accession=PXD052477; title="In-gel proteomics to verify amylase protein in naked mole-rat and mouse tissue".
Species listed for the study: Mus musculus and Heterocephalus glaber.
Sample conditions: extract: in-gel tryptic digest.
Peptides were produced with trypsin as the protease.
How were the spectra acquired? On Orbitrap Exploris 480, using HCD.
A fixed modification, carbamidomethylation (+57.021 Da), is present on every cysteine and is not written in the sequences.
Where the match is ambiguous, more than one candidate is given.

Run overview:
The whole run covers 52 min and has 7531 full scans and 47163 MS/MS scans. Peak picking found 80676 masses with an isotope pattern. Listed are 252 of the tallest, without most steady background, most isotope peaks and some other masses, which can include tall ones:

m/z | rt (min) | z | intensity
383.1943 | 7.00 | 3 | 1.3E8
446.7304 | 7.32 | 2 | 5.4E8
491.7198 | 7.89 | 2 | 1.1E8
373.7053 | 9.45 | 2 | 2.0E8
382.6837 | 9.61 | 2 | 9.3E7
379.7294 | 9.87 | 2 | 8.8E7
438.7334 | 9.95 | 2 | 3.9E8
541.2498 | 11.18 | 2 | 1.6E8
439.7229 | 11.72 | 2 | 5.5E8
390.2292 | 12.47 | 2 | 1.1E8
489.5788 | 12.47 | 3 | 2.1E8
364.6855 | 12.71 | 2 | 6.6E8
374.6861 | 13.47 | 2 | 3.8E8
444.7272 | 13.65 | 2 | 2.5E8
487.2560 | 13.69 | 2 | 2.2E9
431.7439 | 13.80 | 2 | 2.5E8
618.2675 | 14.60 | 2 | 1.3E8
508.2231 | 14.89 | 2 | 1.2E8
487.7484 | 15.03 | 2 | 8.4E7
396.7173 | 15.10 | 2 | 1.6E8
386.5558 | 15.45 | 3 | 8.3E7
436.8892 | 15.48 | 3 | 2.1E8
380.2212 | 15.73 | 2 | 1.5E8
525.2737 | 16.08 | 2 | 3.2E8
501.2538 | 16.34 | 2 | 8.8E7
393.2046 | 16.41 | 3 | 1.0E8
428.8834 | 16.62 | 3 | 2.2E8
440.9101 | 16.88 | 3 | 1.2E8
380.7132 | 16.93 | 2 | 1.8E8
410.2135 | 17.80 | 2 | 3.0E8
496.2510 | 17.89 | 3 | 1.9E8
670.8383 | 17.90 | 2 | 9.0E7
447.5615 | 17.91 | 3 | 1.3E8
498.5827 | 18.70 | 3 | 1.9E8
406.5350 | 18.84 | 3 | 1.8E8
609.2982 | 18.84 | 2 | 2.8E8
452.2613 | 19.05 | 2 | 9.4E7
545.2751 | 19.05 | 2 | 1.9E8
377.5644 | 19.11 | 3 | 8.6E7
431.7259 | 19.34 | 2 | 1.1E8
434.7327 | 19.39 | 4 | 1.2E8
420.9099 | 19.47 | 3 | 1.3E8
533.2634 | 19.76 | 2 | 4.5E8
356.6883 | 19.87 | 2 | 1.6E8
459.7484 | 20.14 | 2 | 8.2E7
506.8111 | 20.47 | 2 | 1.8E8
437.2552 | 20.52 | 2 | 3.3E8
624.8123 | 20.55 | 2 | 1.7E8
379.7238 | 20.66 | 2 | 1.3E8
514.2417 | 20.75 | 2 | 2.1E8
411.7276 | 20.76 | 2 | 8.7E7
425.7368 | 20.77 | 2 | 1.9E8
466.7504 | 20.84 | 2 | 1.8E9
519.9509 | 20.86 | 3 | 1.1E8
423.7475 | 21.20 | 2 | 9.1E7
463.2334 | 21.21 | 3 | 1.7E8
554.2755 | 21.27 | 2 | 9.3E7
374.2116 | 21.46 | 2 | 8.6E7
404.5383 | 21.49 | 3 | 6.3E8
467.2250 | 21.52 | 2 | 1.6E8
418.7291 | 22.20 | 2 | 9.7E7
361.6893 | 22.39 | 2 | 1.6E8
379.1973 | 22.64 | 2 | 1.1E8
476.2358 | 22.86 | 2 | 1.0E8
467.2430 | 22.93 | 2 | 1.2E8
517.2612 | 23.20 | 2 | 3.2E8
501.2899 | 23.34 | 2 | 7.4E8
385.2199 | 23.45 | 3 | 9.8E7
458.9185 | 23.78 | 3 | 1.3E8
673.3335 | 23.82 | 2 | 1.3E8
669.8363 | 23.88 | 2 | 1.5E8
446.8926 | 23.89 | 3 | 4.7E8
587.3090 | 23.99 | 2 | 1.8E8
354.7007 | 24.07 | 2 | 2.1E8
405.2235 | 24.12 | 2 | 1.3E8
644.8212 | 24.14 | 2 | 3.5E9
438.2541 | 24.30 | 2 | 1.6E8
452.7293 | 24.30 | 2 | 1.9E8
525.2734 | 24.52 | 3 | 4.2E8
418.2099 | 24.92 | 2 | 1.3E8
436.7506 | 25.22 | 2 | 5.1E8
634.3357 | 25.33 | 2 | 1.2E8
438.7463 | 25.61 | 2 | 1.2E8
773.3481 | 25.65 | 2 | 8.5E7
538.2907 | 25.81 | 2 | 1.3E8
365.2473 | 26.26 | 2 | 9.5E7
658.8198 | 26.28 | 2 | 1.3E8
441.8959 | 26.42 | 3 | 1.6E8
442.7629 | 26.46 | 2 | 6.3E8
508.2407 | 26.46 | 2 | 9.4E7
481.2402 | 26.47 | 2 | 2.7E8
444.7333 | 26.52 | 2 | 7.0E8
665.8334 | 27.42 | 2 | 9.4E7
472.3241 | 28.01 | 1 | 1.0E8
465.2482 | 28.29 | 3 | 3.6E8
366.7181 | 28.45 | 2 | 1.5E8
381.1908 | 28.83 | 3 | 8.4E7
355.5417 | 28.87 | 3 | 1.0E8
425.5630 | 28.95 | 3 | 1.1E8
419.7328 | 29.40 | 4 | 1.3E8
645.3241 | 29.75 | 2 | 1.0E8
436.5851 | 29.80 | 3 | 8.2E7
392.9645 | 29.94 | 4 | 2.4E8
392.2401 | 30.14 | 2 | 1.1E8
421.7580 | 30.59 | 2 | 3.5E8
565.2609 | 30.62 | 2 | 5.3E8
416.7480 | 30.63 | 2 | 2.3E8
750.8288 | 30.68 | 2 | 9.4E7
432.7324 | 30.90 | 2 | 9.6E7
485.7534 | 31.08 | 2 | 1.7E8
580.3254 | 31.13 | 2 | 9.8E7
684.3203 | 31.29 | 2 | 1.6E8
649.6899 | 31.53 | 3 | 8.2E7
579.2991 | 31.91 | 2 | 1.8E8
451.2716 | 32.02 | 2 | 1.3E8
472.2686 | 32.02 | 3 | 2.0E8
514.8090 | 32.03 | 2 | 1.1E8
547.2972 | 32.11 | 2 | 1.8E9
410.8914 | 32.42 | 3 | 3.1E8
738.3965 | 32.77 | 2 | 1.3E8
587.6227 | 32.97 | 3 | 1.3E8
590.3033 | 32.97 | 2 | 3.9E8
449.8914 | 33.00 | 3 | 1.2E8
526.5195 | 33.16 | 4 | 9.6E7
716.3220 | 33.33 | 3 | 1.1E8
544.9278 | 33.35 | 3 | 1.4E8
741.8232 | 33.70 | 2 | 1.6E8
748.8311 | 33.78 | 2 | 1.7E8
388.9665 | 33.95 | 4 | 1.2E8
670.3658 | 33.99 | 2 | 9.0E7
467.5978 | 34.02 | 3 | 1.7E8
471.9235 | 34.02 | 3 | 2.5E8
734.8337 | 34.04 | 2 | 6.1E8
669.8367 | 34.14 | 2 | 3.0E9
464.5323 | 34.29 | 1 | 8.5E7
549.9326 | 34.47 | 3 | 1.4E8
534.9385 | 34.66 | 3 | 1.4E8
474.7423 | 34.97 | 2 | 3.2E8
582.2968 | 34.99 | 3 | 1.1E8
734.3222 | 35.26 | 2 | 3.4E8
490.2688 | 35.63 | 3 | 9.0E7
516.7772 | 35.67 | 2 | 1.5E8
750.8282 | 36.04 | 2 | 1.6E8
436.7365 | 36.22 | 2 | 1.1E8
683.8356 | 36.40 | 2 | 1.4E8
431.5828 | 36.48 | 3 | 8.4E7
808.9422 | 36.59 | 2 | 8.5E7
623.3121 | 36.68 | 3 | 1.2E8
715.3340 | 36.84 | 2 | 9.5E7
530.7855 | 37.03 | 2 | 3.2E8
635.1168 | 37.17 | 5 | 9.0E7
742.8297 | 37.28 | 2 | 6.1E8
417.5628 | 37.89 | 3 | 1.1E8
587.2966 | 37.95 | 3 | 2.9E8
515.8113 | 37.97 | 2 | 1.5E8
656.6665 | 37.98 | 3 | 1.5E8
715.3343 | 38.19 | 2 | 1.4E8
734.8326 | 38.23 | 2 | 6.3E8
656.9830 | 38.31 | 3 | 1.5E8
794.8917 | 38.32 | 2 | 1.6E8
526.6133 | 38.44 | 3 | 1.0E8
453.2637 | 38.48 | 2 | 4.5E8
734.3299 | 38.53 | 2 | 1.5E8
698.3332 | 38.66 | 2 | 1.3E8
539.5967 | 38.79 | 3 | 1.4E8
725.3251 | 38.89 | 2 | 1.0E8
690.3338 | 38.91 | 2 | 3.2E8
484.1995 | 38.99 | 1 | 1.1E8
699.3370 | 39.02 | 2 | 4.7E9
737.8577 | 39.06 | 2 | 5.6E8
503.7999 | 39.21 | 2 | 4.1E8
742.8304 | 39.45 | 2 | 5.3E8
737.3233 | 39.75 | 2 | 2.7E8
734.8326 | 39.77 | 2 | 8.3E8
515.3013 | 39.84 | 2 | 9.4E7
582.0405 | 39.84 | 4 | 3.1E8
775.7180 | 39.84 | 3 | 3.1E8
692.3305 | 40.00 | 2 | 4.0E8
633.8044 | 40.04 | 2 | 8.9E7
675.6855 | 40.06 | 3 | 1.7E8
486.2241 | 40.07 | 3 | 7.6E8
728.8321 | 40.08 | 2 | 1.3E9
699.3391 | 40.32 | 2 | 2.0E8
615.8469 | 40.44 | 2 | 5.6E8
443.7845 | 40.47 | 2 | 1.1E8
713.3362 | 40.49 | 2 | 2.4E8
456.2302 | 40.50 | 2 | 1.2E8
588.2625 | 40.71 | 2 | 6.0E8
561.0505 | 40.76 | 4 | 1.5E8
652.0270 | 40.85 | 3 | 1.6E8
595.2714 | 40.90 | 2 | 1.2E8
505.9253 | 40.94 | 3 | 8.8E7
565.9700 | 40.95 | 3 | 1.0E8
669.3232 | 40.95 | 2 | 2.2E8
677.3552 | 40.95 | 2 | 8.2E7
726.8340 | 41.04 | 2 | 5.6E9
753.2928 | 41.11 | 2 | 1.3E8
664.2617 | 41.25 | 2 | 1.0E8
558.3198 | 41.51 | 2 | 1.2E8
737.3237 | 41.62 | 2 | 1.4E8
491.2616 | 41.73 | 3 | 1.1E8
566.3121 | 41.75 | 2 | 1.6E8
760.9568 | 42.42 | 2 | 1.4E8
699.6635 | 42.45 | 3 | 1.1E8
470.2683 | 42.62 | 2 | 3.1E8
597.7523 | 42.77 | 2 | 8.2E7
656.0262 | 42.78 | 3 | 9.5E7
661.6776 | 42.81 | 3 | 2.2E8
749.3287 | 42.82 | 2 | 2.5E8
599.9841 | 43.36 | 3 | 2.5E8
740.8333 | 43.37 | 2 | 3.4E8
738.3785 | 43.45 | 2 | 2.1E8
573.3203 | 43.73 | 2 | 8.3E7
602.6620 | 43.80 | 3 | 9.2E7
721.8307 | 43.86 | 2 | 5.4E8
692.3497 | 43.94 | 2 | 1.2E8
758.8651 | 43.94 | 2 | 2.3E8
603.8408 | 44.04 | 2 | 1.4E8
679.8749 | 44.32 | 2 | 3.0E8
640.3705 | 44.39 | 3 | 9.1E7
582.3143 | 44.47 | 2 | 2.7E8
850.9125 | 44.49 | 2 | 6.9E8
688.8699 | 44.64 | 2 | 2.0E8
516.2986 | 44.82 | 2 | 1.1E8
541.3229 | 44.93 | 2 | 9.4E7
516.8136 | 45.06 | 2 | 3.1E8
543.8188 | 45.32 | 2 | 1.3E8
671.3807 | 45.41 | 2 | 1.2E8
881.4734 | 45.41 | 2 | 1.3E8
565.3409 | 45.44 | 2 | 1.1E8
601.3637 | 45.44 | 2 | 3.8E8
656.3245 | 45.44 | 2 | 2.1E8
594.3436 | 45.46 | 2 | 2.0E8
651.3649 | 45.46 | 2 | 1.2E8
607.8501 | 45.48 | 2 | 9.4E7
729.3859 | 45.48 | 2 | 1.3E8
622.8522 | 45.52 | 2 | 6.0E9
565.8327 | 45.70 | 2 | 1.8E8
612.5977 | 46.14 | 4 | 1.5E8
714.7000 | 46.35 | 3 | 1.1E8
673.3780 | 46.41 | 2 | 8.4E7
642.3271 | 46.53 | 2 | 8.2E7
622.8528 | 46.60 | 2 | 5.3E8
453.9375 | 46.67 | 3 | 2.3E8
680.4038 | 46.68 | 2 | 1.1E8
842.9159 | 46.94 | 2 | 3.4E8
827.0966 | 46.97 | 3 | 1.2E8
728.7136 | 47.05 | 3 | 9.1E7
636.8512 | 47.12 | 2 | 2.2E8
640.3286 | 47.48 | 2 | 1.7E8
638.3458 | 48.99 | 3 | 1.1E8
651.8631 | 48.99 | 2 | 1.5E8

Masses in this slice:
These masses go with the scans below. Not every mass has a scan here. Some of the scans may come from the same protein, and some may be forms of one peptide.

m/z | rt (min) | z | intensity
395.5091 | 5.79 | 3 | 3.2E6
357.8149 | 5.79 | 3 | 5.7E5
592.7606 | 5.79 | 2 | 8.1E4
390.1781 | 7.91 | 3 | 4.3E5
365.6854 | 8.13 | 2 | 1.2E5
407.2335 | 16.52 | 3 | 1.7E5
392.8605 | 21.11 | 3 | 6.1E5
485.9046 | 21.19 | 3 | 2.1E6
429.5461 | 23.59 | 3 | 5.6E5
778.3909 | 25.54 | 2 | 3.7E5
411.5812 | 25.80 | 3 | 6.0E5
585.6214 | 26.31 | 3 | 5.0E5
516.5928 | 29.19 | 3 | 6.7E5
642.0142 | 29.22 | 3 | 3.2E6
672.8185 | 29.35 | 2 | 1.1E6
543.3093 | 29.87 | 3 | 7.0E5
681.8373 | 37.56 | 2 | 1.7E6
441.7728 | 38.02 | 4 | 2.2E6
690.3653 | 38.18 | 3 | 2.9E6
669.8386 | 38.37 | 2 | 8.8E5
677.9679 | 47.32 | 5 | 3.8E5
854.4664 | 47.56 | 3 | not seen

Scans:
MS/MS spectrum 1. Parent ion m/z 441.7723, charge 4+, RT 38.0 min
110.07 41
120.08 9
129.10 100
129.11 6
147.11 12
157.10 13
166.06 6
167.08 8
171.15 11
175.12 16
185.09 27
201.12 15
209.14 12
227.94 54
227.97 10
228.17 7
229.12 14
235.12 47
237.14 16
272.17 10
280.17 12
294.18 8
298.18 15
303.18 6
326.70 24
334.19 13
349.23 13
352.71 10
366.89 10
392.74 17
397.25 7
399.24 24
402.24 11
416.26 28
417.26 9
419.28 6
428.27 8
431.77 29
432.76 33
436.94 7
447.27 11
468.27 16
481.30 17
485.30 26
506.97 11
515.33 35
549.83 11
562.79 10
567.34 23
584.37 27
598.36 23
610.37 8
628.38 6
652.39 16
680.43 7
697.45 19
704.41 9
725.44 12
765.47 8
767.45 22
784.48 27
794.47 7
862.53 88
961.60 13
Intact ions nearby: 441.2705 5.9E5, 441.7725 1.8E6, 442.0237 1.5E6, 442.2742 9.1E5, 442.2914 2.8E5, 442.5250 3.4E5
Ranking: {"VKEVLPHVPLHVIQR": 0.99}
Source protein: Lipid droplet-regulating VLDL assembly factor AUP1 (Aup1, G5AXE7, Heterocephalus glaber)
Peak identities:
110.07	immonium H
129.11	immonium R
175.12	y(1)
228.17	b(2)
303.18	y(2)
326.70	y(5)++
334.19	PHV internal
366.89	y(9)+++
399.24	y(10)+++
402.24	b(7)++
416.26	y(3)
417.26	b(11)+++
431.77	y(7)++
436.94	y(11)+++
447.27	VLPH internal
481.30	y(8)++
515.33	y(4)
549.83	y(9)++
598.36	y(10)++
652.39	y(5)
765.47	y(6)
862.53	y(7)
961.60	y(8)

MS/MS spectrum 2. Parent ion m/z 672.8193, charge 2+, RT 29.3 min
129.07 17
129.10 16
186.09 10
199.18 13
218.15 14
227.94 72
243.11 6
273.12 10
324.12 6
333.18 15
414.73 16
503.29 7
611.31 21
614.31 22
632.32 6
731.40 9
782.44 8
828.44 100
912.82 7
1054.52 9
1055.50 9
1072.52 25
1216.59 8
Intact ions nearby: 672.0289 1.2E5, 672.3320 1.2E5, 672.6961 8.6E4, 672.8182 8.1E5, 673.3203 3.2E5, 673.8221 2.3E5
Ranking: {"QGSPHQEWFTK": 0.60}
Source protein: Protein FAM184B (Fam184b, Q0KK56, Mus musculus), if the peptide is right
Peak identities:
129.10	y(1)-H2O
186.09	b(2)
273.12	b(3)
1054.52	y(8)-H2O
1055.50	y(8)-NH3
1072.52	y(8)
1216.59	y(10)

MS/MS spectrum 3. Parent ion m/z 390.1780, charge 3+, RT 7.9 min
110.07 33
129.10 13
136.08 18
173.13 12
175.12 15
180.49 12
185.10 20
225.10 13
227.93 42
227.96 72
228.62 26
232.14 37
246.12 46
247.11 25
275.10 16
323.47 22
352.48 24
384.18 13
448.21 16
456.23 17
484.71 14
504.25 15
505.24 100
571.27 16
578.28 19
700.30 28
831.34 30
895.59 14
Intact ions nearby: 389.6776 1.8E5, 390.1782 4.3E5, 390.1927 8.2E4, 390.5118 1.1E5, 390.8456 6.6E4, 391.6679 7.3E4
Ranking: {"LSHMEDSHGR": 0.99}
Source protein: Ras-related protein Rab-18 (Rab18, A0AAX6PZW1, Heterocephalus glaber)
Peak identities:
110.07	immonium H
173.13	a(2)
175.12	y(1)
185.10	y(3)++
228.62	y(4)++
232.14	y(2)
323.47	y(8)+++
352.48	y(9)+++
384.18	precursor-H2O+++
456.23	y(4)
484.71	y(8)++
700.30	y(6)
831.34	y(7)

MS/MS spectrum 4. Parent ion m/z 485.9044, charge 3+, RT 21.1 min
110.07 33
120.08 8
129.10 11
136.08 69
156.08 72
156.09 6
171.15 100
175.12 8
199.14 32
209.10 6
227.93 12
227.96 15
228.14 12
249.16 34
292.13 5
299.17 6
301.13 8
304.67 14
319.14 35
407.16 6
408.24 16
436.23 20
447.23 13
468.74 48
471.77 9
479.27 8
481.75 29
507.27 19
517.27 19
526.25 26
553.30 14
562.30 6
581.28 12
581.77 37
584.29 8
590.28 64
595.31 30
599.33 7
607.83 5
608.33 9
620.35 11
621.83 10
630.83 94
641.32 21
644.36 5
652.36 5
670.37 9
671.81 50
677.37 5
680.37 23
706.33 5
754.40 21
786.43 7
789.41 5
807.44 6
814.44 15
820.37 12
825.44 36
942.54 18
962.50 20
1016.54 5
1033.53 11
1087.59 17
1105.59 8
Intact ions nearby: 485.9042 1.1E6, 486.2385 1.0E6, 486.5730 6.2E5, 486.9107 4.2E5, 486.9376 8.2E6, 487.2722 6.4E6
Ranking: {"LYQDVNDYNRR": 0.99}
Source protein: E3 ubiquitin-protein ligase RNF170 (Rnf170, G5BUV3, Heterocephalus glaber)
Peak identities:
136.08	immonium Y
175.12	y(1)
249.16	a(2)
304.67	y(4)++
407.16	YQD internal
468.74	y(7)++
526.25	y(8)++
581.77	y(9)-NH3++
590.28	y(9)++
608.33	y(4)
671.81	y(10)++
706.33	y(5)-NH3
820.37	y(6)-NH3

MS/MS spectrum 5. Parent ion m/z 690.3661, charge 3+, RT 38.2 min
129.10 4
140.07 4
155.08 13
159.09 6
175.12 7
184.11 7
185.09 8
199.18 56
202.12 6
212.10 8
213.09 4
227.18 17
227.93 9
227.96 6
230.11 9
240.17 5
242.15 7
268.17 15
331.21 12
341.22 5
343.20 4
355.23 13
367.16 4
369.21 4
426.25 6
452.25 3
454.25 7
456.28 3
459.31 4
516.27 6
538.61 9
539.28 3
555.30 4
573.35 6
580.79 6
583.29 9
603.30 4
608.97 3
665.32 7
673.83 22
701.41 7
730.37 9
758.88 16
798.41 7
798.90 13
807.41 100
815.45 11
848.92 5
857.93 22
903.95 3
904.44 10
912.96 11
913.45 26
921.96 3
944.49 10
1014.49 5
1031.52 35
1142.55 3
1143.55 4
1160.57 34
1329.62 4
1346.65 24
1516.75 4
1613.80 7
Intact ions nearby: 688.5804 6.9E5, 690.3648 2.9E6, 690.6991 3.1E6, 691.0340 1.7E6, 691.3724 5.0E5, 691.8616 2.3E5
Ranking: {"IIQTPGLWESENQNKGVR": 0.99}
Source protein: Ras-related protein Rab-18 (Rab18, A0AAX6PZW1, Heterocephalus glaber)
Peak identities:
155.08	PG internal
159.09	immonium W
175.12	y(1)
199.18	a(2)
202.12	QT-CO internal
212.10	QT-H2O internal
227.18	b(2)
230.11	QT internal
242.15	IQ internal
268.17	PGL internal
331.21	y(3)
343.20	IQT internal
355.23	b(3)
369.21	TPGL internal
454.25	PGLW internal
456.28	b(4)
459.31	y(4)
516.27	y(9)++
573.35	y(5)
580.79	y(10)++
583.29	PGLWE internal
665.32	y(11)-NH3++
673.83	y(11)++
701.41	y(6)
730.37	y(12)++
758.88	y(13)++
798.90	y(14)-NH3++
807.41	y(14)++
815.45	y(7)
848.92	y(15)-H2O++
857.93	y(15)++
912.96	y(16)-H2O++
913.45	y(16)-NH3++
921.96	y(16)++
944.49	y(8)
1014.49	y(9)-NH3
1031.52	y(9)
1142.55	y(10)-H2O
1143.55	y(10)-NH3
1160.57	y(10)
1329.62	y(11)-NH3
1346.65	y(11)
1516.75	y(13)
1613.80	y(14)

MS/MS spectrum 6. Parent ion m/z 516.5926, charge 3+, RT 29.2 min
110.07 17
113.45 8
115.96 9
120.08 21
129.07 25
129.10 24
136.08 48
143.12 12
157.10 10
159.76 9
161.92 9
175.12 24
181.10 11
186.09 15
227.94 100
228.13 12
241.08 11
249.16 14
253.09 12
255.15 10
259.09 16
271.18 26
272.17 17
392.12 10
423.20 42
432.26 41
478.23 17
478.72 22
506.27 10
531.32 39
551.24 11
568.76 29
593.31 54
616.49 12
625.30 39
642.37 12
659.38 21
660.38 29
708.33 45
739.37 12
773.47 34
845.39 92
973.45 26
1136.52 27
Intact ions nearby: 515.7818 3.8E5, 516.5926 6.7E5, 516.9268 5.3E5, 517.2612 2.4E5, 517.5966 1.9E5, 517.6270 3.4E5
Ranking: {"AGGLIYQHDSYAPR": 0.99}
Source protein: Trafficking protein particle complex subunit (TRAPPC4, A0A0P6J3H4, Heterocephalus glaber)
Peak identities:
110.07	immonium H
129.07	b(2)
136.08	immonium Y
175.12	y(1)
186.09	b(3)
228.13	GGL internal
253.09	HD internal
255.15	y(2)-NH3
272.17	y(2)
423.20	y(7)++
478.23	y(8)-H2O++
478.72	y(8)-NH3++
506.27	y(4)
568.76	y(9)++
593.31	y(5)
625.30	y(10)++
708.33	y(6)
845.39	y(7)
973.45	y(8)
1136.52	y(9)

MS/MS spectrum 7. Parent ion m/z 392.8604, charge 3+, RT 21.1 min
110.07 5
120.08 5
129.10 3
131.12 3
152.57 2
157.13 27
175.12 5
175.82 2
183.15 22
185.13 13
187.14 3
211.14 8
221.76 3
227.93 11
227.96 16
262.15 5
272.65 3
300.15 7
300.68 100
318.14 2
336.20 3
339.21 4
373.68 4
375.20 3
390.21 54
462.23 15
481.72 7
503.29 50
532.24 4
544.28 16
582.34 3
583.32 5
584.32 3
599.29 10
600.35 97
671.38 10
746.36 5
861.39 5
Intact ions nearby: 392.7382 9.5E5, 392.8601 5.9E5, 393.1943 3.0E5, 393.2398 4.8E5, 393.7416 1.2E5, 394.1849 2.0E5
Ranking: {"LTTDFHSAER": 0.90}
Source protein: Transferrin receptor protein 1 (Tfrc, E3VX78, Heterocephalus glaber)
Peak identities:
110.07	immonium H
120.08	immonium F
175.12	y(1)
187.14	a(2)
300.15	y(5)++
373.68	y(6)++
375.20	y(3)
462.23	y(4)
481.72	y(8)++
532.24	y(9)++
599.29	y(5)
746.36	y(6)
861.39	y(7)

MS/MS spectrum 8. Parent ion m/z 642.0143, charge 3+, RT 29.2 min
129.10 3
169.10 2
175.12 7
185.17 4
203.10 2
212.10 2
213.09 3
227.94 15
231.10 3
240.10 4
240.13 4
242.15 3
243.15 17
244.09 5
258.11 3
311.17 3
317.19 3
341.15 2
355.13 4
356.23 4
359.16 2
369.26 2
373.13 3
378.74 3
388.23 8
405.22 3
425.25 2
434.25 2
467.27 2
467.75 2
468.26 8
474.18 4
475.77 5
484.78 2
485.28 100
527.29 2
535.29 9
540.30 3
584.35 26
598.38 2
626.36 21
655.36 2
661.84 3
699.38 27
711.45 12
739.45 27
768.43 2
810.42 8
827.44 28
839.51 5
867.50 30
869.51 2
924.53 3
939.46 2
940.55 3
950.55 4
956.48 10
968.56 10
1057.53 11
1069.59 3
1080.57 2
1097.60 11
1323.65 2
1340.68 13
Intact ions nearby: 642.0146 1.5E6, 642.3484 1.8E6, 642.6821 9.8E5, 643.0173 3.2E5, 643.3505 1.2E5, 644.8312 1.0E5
Ranking: {"VLREQLQTEQDVPAAAR": 0.99}
Source protein: E3 ubiquitin-protein ligase RNF170 (Rnf170, G5BUV3, Heterocephalus glaber)
Peak identities:
169.10	PA internal
175.12	y(1)
185.17	a(2)
203.10	TE-CO internal
213.09	TE-H2O internal
231.10	TE internal
240.10	EQ-H2O internal
240.13	PAA internal
242.15	QL internal
243.15	y(5)++
244.09	QD internal
258.11	EQ internal
311.17	PAAA internal
317.19	y(3)
341.15	QTE-H2O internal
355.13	EQD-H2O internal
359.16	QTE internal
369.26	b(3)
373.13	EQD internal
388.23	y(4)
405.22	y(8)-H2O++
425.25	b(7)-H2O++
434.25	b(7)++
468.26	y(5)-NH3
474.18	TEQD internal
475.77	b(8)-H2O++
484.78	b(8)++
485.28	y(5)
540.30	b(9)-H2O++
584.35	y(6)
626.36	b(5)
661.84	b(11)-H2O++
699.38	y(7)
711.45	a(6)
739.45	b(6)
810.42	y(8)-NH3
827.44	y(8)
839.51	a(7)
867.50	b(7)
939.46	y(9)-NH3
950.55	b(8)-H2O
956.48	y(9)
968.56	b(8)
1057.53	y(10)
1080.57	b(9)-NH3
1097.60	b(9)
1323.65	b(11)-NH3
1340.68	b(11)

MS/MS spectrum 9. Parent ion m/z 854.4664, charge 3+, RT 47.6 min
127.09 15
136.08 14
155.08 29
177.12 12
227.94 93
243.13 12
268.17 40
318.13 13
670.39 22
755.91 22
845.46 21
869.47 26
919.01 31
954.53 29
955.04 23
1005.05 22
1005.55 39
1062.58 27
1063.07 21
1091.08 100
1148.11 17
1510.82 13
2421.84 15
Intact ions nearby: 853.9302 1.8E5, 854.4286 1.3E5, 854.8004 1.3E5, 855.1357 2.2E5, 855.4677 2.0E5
Ranking: {"GPLLGDTAVVQGDTALIARPWSPAR": 0.90}
Source protein: N(G),N(G)-dimethylarginine dimethylaminohydrolase 2 (Ddah2, G5C3F8, Heterocephalus glaber)
Peak identities:
127.09	a(2)
155.08	b(2)
268.17	b(3)
755.91	y(14)++
869.47	y(7)
919.01	y(17)++
954.53	y(18)++
1005.05	y(19)++
1005.55	y(19)++ isotope
1062.58	y(20)++
1091.08	y(21)++
1510.82	y(14)

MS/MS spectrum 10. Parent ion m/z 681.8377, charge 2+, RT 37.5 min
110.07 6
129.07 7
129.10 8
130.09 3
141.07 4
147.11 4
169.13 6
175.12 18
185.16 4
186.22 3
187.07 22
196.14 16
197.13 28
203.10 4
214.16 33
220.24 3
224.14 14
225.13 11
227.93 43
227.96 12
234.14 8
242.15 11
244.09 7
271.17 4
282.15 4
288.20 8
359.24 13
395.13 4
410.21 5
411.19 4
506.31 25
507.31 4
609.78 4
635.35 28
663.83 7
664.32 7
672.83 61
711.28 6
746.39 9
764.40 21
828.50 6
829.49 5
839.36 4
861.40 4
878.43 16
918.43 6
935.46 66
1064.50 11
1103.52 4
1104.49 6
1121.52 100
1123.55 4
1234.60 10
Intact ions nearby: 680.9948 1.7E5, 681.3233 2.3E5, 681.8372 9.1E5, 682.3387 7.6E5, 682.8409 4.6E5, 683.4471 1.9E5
Ranking: {"QLGEGNEEFALR": 0.99}
Source protein: Lipid droplet-regulating VLDL assembly factor AUP1 (Aup1, G5AXE7, Heterocephalus glaber)
Peak identities:
175.12	y(1)
187.07	GE internal
214.16	a(2)
224.14	b(2)-H2O
225.13	b(2)-NH3
242.15	b(2)
244.09	NE internal
271.17	a(3)
282.15	b(3)-NH3
288.20	y(2)
359.24	y(3)
410.21	b(4)-H2O
411.19	b(4)-NH3
506.31	y(4)
635.35	y(5)
672.83	precursor-H2O++
746.39	y(6)-H2O
764.40	y(6)
878.43	y(7)
918.43	y(8)-NH3
935.46	y(8)
1064.50	y(9)
1103.52	y(10)-H2O
1104.49	y(10)-NH3
1121.52	y(10)
1234.60	y(11)

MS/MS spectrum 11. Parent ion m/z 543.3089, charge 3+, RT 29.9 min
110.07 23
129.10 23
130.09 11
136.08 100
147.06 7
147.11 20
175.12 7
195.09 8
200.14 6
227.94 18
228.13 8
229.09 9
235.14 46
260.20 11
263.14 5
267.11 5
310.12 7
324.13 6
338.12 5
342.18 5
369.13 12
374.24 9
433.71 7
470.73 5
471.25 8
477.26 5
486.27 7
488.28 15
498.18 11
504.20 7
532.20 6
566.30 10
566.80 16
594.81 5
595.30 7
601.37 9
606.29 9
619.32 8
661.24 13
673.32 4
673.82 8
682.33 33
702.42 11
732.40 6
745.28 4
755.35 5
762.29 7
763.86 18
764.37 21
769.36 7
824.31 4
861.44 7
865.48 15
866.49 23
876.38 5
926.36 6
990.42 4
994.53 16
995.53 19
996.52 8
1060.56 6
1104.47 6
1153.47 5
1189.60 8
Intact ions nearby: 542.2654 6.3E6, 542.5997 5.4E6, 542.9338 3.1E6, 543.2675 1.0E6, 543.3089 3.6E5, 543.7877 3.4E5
Ranking: {"VQQLVAKELGQTGTR": 0.80}
Source protein: Lipid droplet-regulating VLDL assembly factor AUP1 (Aup1, G5AXE7, Heterocephalus glaber), if the peptide is right
Peak identities:
175.12	y(1)
200.14	a(2)
228.13	b(2)
486.27	y(9)-H2O++
619.32	y(6)
732.40	y(7)
861.44	y(8)

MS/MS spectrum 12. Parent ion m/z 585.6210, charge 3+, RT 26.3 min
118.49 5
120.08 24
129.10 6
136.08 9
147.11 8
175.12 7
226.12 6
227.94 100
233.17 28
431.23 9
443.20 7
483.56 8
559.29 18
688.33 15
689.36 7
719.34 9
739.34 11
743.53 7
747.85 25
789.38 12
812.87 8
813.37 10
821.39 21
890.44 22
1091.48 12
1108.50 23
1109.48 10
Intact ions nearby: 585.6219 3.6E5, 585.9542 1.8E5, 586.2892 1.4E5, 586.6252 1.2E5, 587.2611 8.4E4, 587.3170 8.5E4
Ranking: {"IFGSNKW[Dioxidation]TTEQQQR": 0.90}
Source protein: ADP-ribosylation factor-like protein 6-interacting protein 1 (Arl6ip1, G5AY30, Heterocephalus glaber)
Peak identities:
120.08	immonium F
175.12	y(1)
233.17	a(2)
431.23	y(3)
559.29	y(4)
688.33	y(5)
719.34	y(11)++
739.34	y(12)-NH3++
747.85	y(12)++
789.38	y(6)
812.87	y(13)-NH3++
813.37	y(13)-NH3++ isotope
821.39	y(13)++
890.44	y(7)
1091.48	y(8)-NH3
1108.50	y(8)

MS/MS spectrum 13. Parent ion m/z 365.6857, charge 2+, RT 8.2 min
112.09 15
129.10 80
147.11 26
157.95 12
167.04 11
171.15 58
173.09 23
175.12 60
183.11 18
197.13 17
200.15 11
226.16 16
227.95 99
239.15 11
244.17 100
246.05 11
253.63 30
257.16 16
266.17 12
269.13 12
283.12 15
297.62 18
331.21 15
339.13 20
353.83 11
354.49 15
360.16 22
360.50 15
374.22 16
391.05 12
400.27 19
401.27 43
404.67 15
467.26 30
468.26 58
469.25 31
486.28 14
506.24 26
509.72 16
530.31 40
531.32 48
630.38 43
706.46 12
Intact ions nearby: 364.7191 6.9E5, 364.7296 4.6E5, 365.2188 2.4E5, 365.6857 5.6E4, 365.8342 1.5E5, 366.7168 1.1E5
Ranking: unidentified

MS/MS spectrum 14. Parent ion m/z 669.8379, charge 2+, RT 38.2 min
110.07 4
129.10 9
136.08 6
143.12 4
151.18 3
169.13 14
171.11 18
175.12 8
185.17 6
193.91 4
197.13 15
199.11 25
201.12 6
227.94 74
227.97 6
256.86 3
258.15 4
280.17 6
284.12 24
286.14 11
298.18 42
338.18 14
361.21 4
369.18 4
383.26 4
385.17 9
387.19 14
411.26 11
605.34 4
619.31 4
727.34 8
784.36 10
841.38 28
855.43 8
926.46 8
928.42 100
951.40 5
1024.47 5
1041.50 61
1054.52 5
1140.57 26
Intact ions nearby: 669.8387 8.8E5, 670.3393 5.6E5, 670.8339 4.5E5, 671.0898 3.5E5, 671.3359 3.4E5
Ranking: unknown

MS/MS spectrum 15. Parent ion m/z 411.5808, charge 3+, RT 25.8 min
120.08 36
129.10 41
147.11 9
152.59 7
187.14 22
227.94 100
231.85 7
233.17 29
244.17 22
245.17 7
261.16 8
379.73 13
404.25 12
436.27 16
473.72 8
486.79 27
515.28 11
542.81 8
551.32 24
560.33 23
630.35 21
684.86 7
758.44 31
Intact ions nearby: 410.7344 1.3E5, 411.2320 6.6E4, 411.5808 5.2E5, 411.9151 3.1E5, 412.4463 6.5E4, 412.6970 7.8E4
Ranking: {"LFTLKEEKPK": 0.99}
Source protein: ADP-ribosylation factor-like protein 6-interacting protein 1 (Arl6ip1, G5AY30, Heterocephalus glaber)
Peak identities:
120.08	immonium F
129.10	y(1)-H2O
147.11	y(1)
233.17	a(2)
244.17	y(2)
261.16	b(2)
379.73	y(6)++
436.27	y(7)++
486.79	y(8)++
551.32	y(9)-H2O++
560.33	y(9)++
630.35	y(5)
758.44	y(6)

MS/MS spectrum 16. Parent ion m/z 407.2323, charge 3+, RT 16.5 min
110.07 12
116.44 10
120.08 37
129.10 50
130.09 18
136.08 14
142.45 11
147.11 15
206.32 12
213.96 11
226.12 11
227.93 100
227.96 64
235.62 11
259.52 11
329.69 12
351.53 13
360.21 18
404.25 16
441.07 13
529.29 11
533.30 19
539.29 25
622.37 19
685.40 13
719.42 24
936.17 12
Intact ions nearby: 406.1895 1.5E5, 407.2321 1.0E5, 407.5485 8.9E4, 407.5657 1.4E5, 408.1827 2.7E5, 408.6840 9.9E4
Ranking: no peptide assigned

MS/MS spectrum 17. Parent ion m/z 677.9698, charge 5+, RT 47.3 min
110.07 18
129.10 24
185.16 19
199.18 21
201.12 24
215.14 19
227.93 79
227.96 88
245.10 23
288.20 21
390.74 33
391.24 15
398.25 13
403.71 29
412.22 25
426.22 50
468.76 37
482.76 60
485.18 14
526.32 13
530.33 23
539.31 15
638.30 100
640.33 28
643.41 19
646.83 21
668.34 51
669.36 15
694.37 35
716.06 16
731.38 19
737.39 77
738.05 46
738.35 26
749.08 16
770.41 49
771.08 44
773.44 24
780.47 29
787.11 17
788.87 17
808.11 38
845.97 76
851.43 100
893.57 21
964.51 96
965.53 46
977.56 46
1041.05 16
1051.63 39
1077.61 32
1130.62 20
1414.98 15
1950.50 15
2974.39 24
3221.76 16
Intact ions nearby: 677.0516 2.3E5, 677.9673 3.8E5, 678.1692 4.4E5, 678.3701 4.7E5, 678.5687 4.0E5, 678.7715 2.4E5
Ranking: {"KLHDEDLLLVEGM[Oxidation]SVPKDEAVSALHLIQAAK": 0.90}
Source protein: Bifunctional UDP-N-acetylglucosamine 2-epimerase/N-acetylmannosamine kinase (GW7_11441, G5B0H7, Heterocephalus glaber)
Peak identities:
110.07	immonium H
129.10	y(1)-H2O
201.12	y(2)-NH3
390.74	y(7)++
426.22	b(7)++
482.76	b(8)++
526.32	y(10)++
530.33	y(5)
539.31	b(9)++
640.33	PKDEAV internal
643.41	y(6)
694.37	y(20)+++
737.39	y(21)+++
738.35	b(6)
770.41	y(22)+++
780.47	y(7)
808.11	y(23)+++
845.97	y(16)++
851.43	b(7)
893.57	y(8)
964.51	b(8)
1041.05	y(20)++
1051.63	y(10)
1077.61	b(9)

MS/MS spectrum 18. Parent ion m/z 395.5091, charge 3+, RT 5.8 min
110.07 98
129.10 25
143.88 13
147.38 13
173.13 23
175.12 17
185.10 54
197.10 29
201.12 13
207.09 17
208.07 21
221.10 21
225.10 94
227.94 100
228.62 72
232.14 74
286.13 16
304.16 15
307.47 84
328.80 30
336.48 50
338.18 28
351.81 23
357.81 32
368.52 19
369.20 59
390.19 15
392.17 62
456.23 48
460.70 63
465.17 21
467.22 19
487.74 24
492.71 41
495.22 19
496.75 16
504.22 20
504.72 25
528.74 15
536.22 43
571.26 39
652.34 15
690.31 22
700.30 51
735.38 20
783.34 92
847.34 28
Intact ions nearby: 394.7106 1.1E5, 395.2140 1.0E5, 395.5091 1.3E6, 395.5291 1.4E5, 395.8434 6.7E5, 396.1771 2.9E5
Against scan 3, the neutral mass is about 15.99 Da heavier. The peaks in common include scan 3's y(1), y(2), y(3)++, y(4), y(4)++ and y(6). Moved by the same mass, divided by the ion's charge: scan 3's y(7) to 847.34, y(8)++ to 492.71, y(8)+++ to 328.80, y(9)+++ to 357.81.
Ranking: {"LSHM[Oxidation]EDSHGR": 0.99}
Source protein: Ras-related protein Rab-18 (Rab18, A0AAX6PZW1, Heterocephalus glaber)
Peak identities:
110.07	immonium H
173.13	a(2)
175.12	y(1)
185.10	y(3)++
197.10	SH-CO internal
201.12	b(2)
207.09	SH-H2O internal
225.10	SH internal
228.62	y(4)++
232.14	y(2)
286.13	y(5)++
328.80	y(8)+++
338.18	b(3)
357.81	y(9)+++
369.20	y(3)
456.23	y(4)
460.70	y(8)-CH4SO++
492.71	y(8)++
504.22	y(9)-CH4SO++
536.22	y(9)++
571.26	y(5)
700.30	y(6)
783.34	y(7)-CH4SO
847.34	y(7)

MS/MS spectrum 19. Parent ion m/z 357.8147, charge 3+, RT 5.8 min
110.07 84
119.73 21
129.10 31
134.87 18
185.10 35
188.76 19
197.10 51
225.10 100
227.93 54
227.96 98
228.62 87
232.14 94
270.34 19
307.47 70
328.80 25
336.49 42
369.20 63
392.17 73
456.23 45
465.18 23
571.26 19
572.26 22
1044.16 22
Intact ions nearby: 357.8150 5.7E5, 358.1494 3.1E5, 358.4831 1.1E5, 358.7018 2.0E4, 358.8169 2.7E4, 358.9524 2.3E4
Against scan 18, this peptide measures about 113.08 Da lighter. The two peak together, so the shorter may have broken off the longer in the ion source. Recurring here: scan 18's y(2), y(3), y(3)++, y(4), y(4)++ and y(5). Shifted by that mass: that scan's b(3) to 225.10 (b(2) here).
Ranking: {"SHM[Oxidation]EDSHGR": 0.99}
Source protein: Ras-related protein Rab-18 (Rab18, A0AAX6PZW1, Heterocephalus glaber)
Peak identities:
110.07	immonium H
185.10	y(3)++
197.10	a(2)
225.10	b(2)
228.62	y(4)++
232.14	y(2)
369.20	y(3)
456.23	y(4)
571.26	y(5)

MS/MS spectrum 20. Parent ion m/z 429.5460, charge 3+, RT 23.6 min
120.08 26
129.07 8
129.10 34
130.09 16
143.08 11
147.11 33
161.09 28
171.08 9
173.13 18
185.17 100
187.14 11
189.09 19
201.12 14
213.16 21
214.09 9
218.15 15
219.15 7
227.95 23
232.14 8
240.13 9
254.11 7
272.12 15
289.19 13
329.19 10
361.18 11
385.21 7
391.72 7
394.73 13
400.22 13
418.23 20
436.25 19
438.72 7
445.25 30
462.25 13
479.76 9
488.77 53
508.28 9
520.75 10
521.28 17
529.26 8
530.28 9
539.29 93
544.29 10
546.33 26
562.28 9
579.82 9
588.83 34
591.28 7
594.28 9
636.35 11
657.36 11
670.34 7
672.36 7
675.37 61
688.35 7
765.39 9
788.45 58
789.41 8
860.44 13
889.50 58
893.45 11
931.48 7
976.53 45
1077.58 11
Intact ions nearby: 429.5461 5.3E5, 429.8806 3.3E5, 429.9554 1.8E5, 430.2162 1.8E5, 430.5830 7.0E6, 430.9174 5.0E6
Ranking: {"VFM[Oxidation]QEFKEGR": 0.90}
Source protein: Actin-related protein 2/3 complex subunit 2 (Arpc2, Q9CVB6, Mus musculus)
Peak identities:
120.08	immonium F
219.15	a(2)
232.14	y(2)
361.18	y(3)
438.72	y(7)-NH3++
520.75	y(8)++
562.28	y(9)-CH4SO++
594.28	y(9)++
636.35	y(5)
765.39	y(6)
893.45	y(7)

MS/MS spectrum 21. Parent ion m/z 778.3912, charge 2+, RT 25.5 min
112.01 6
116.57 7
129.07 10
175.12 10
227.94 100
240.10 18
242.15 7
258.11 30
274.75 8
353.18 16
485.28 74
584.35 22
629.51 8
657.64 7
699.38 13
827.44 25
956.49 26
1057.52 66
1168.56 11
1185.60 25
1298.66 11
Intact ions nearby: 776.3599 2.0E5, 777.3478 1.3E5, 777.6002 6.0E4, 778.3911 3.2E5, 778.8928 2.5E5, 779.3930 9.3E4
Compared with scan 8, the neutral mass is about 368.25 Da lighter. The peaks in common include scan 8's y(1), y(5), y(6), y(7), y(8), y(9) and y(10). Moved by the same mass: scan 8's b(5) to 258.11 (b(2) here).
Ranking: {"EQLQTEQDVPAAAR": 0.99}
Source protein: E3 ubiquitin-protein ligase RNF170 (Rnf170, G5BUV3, Heterocephalus glaber)
Peak identities:
175.12	y(1)
240.10	b(2)-H2O
242.15	QL internal
258.11	b(2)
353.18	b(3)-H2O
485.28	y(5)
584.35	y(6)
699.38	y(7)
827.44	y(8)
956.49	y(9)
1057.52	y(10)
1168.56	b(10)
1185.60	y(11)
1298.66	y(12)

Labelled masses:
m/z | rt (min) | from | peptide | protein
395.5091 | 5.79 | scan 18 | LSHM[Oxidation]EDSHGR | Rab18
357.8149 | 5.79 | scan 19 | SHM[Oxidation]EDSHGR | Rab18
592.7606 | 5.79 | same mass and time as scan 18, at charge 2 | LSHM[Oxidation]EDSHGR | Rab18
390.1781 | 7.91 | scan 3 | LSHMEDSHGR | Rab18
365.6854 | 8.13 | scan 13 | not assigned | -
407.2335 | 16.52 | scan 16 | not assigned | -
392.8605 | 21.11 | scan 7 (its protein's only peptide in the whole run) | LTTDFHSAER | Tfrc (rests on one peptide)
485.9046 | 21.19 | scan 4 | LYQDVNDYNRR | Rnf170
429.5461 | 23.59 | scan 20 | VFM[Oxidation]QEFKEGR | Arpc2
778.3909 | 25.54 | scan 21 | EQLQTEQDVPAAAR | Rnf170
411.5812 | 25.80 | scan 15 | LFTLKEEKPK | Arl6ip1
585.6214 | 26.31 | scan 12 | IFGSNKW[Dioxidation]TTEQQQR | Arl6ip1
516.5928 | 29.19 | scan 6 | AGGLIYQHDSYAPR | TRAPPC4
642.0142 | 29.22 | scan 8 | VLREQLQTEQDVPAAAR | Rnf170
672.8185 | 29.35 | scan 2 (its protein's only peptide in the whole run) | QGSPHQEWFTK (uncertain) | Fam184b, if the peptide is right (rests on one peptide)
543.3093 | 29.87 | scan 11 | VQQLVAKELGQTGTR (uncertain) | Aup1, if the peptide is right
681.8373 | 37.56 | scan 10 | QLGEGNEEFALR | Aup1
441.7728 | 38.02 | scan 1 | VKEVLPHVPLHVIQR | Aup1
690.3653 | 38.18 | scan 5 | IIQTPGLWESENQNKGVR | Rab18
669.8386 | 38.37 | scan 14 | not assigned | -
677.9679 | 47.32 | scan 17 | KLHDEDLLLVEGM[Oxidation]SVPKDEAVSALHLIQAAK | Bifunctional UDP-N-acetylglucosamine 2-epimerase/N-acetylmannosamine kinase (G5B0H7)
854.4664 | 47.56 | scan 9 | GPLLGDTAVVQGDTALIARPWSPAR | Ddah2

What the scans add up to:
- Scans 1 and 10: 2 peptides of Lipid droplet-regulating VLDL assembly factor AUP1 (Aup1, G5AXE7, Heterocephalus glaber). These scans cover residues 232-243 and 304-318 of its 410 residues. Scan 11 may belong here too.
- Scans 3, 5, 18 and 19: 3 peptides of Ras-related protein Rab-18 (Rab18, A0AAX6PZW1, Heterocephalus glaber). These scans cover residues 169-196 of its 206 residues.
- Scans 4, 8 and 21: 3 peptides of E3 ubiquitin-protein ligase RNF170 (Rnf170, G5BUV3, Heterocephalus glaber). These scans cover residues 62-78 and 152-162 of its 258 residues.
- Scans 12 and 15: 2 peptides of ADP-ribosylation factor-like protein 6-interacting protein 1 (Arl6ip1, G5AY30, Heterocephalus glaber). These scans cover residues 91-104 and 126-135 of its 203 residues.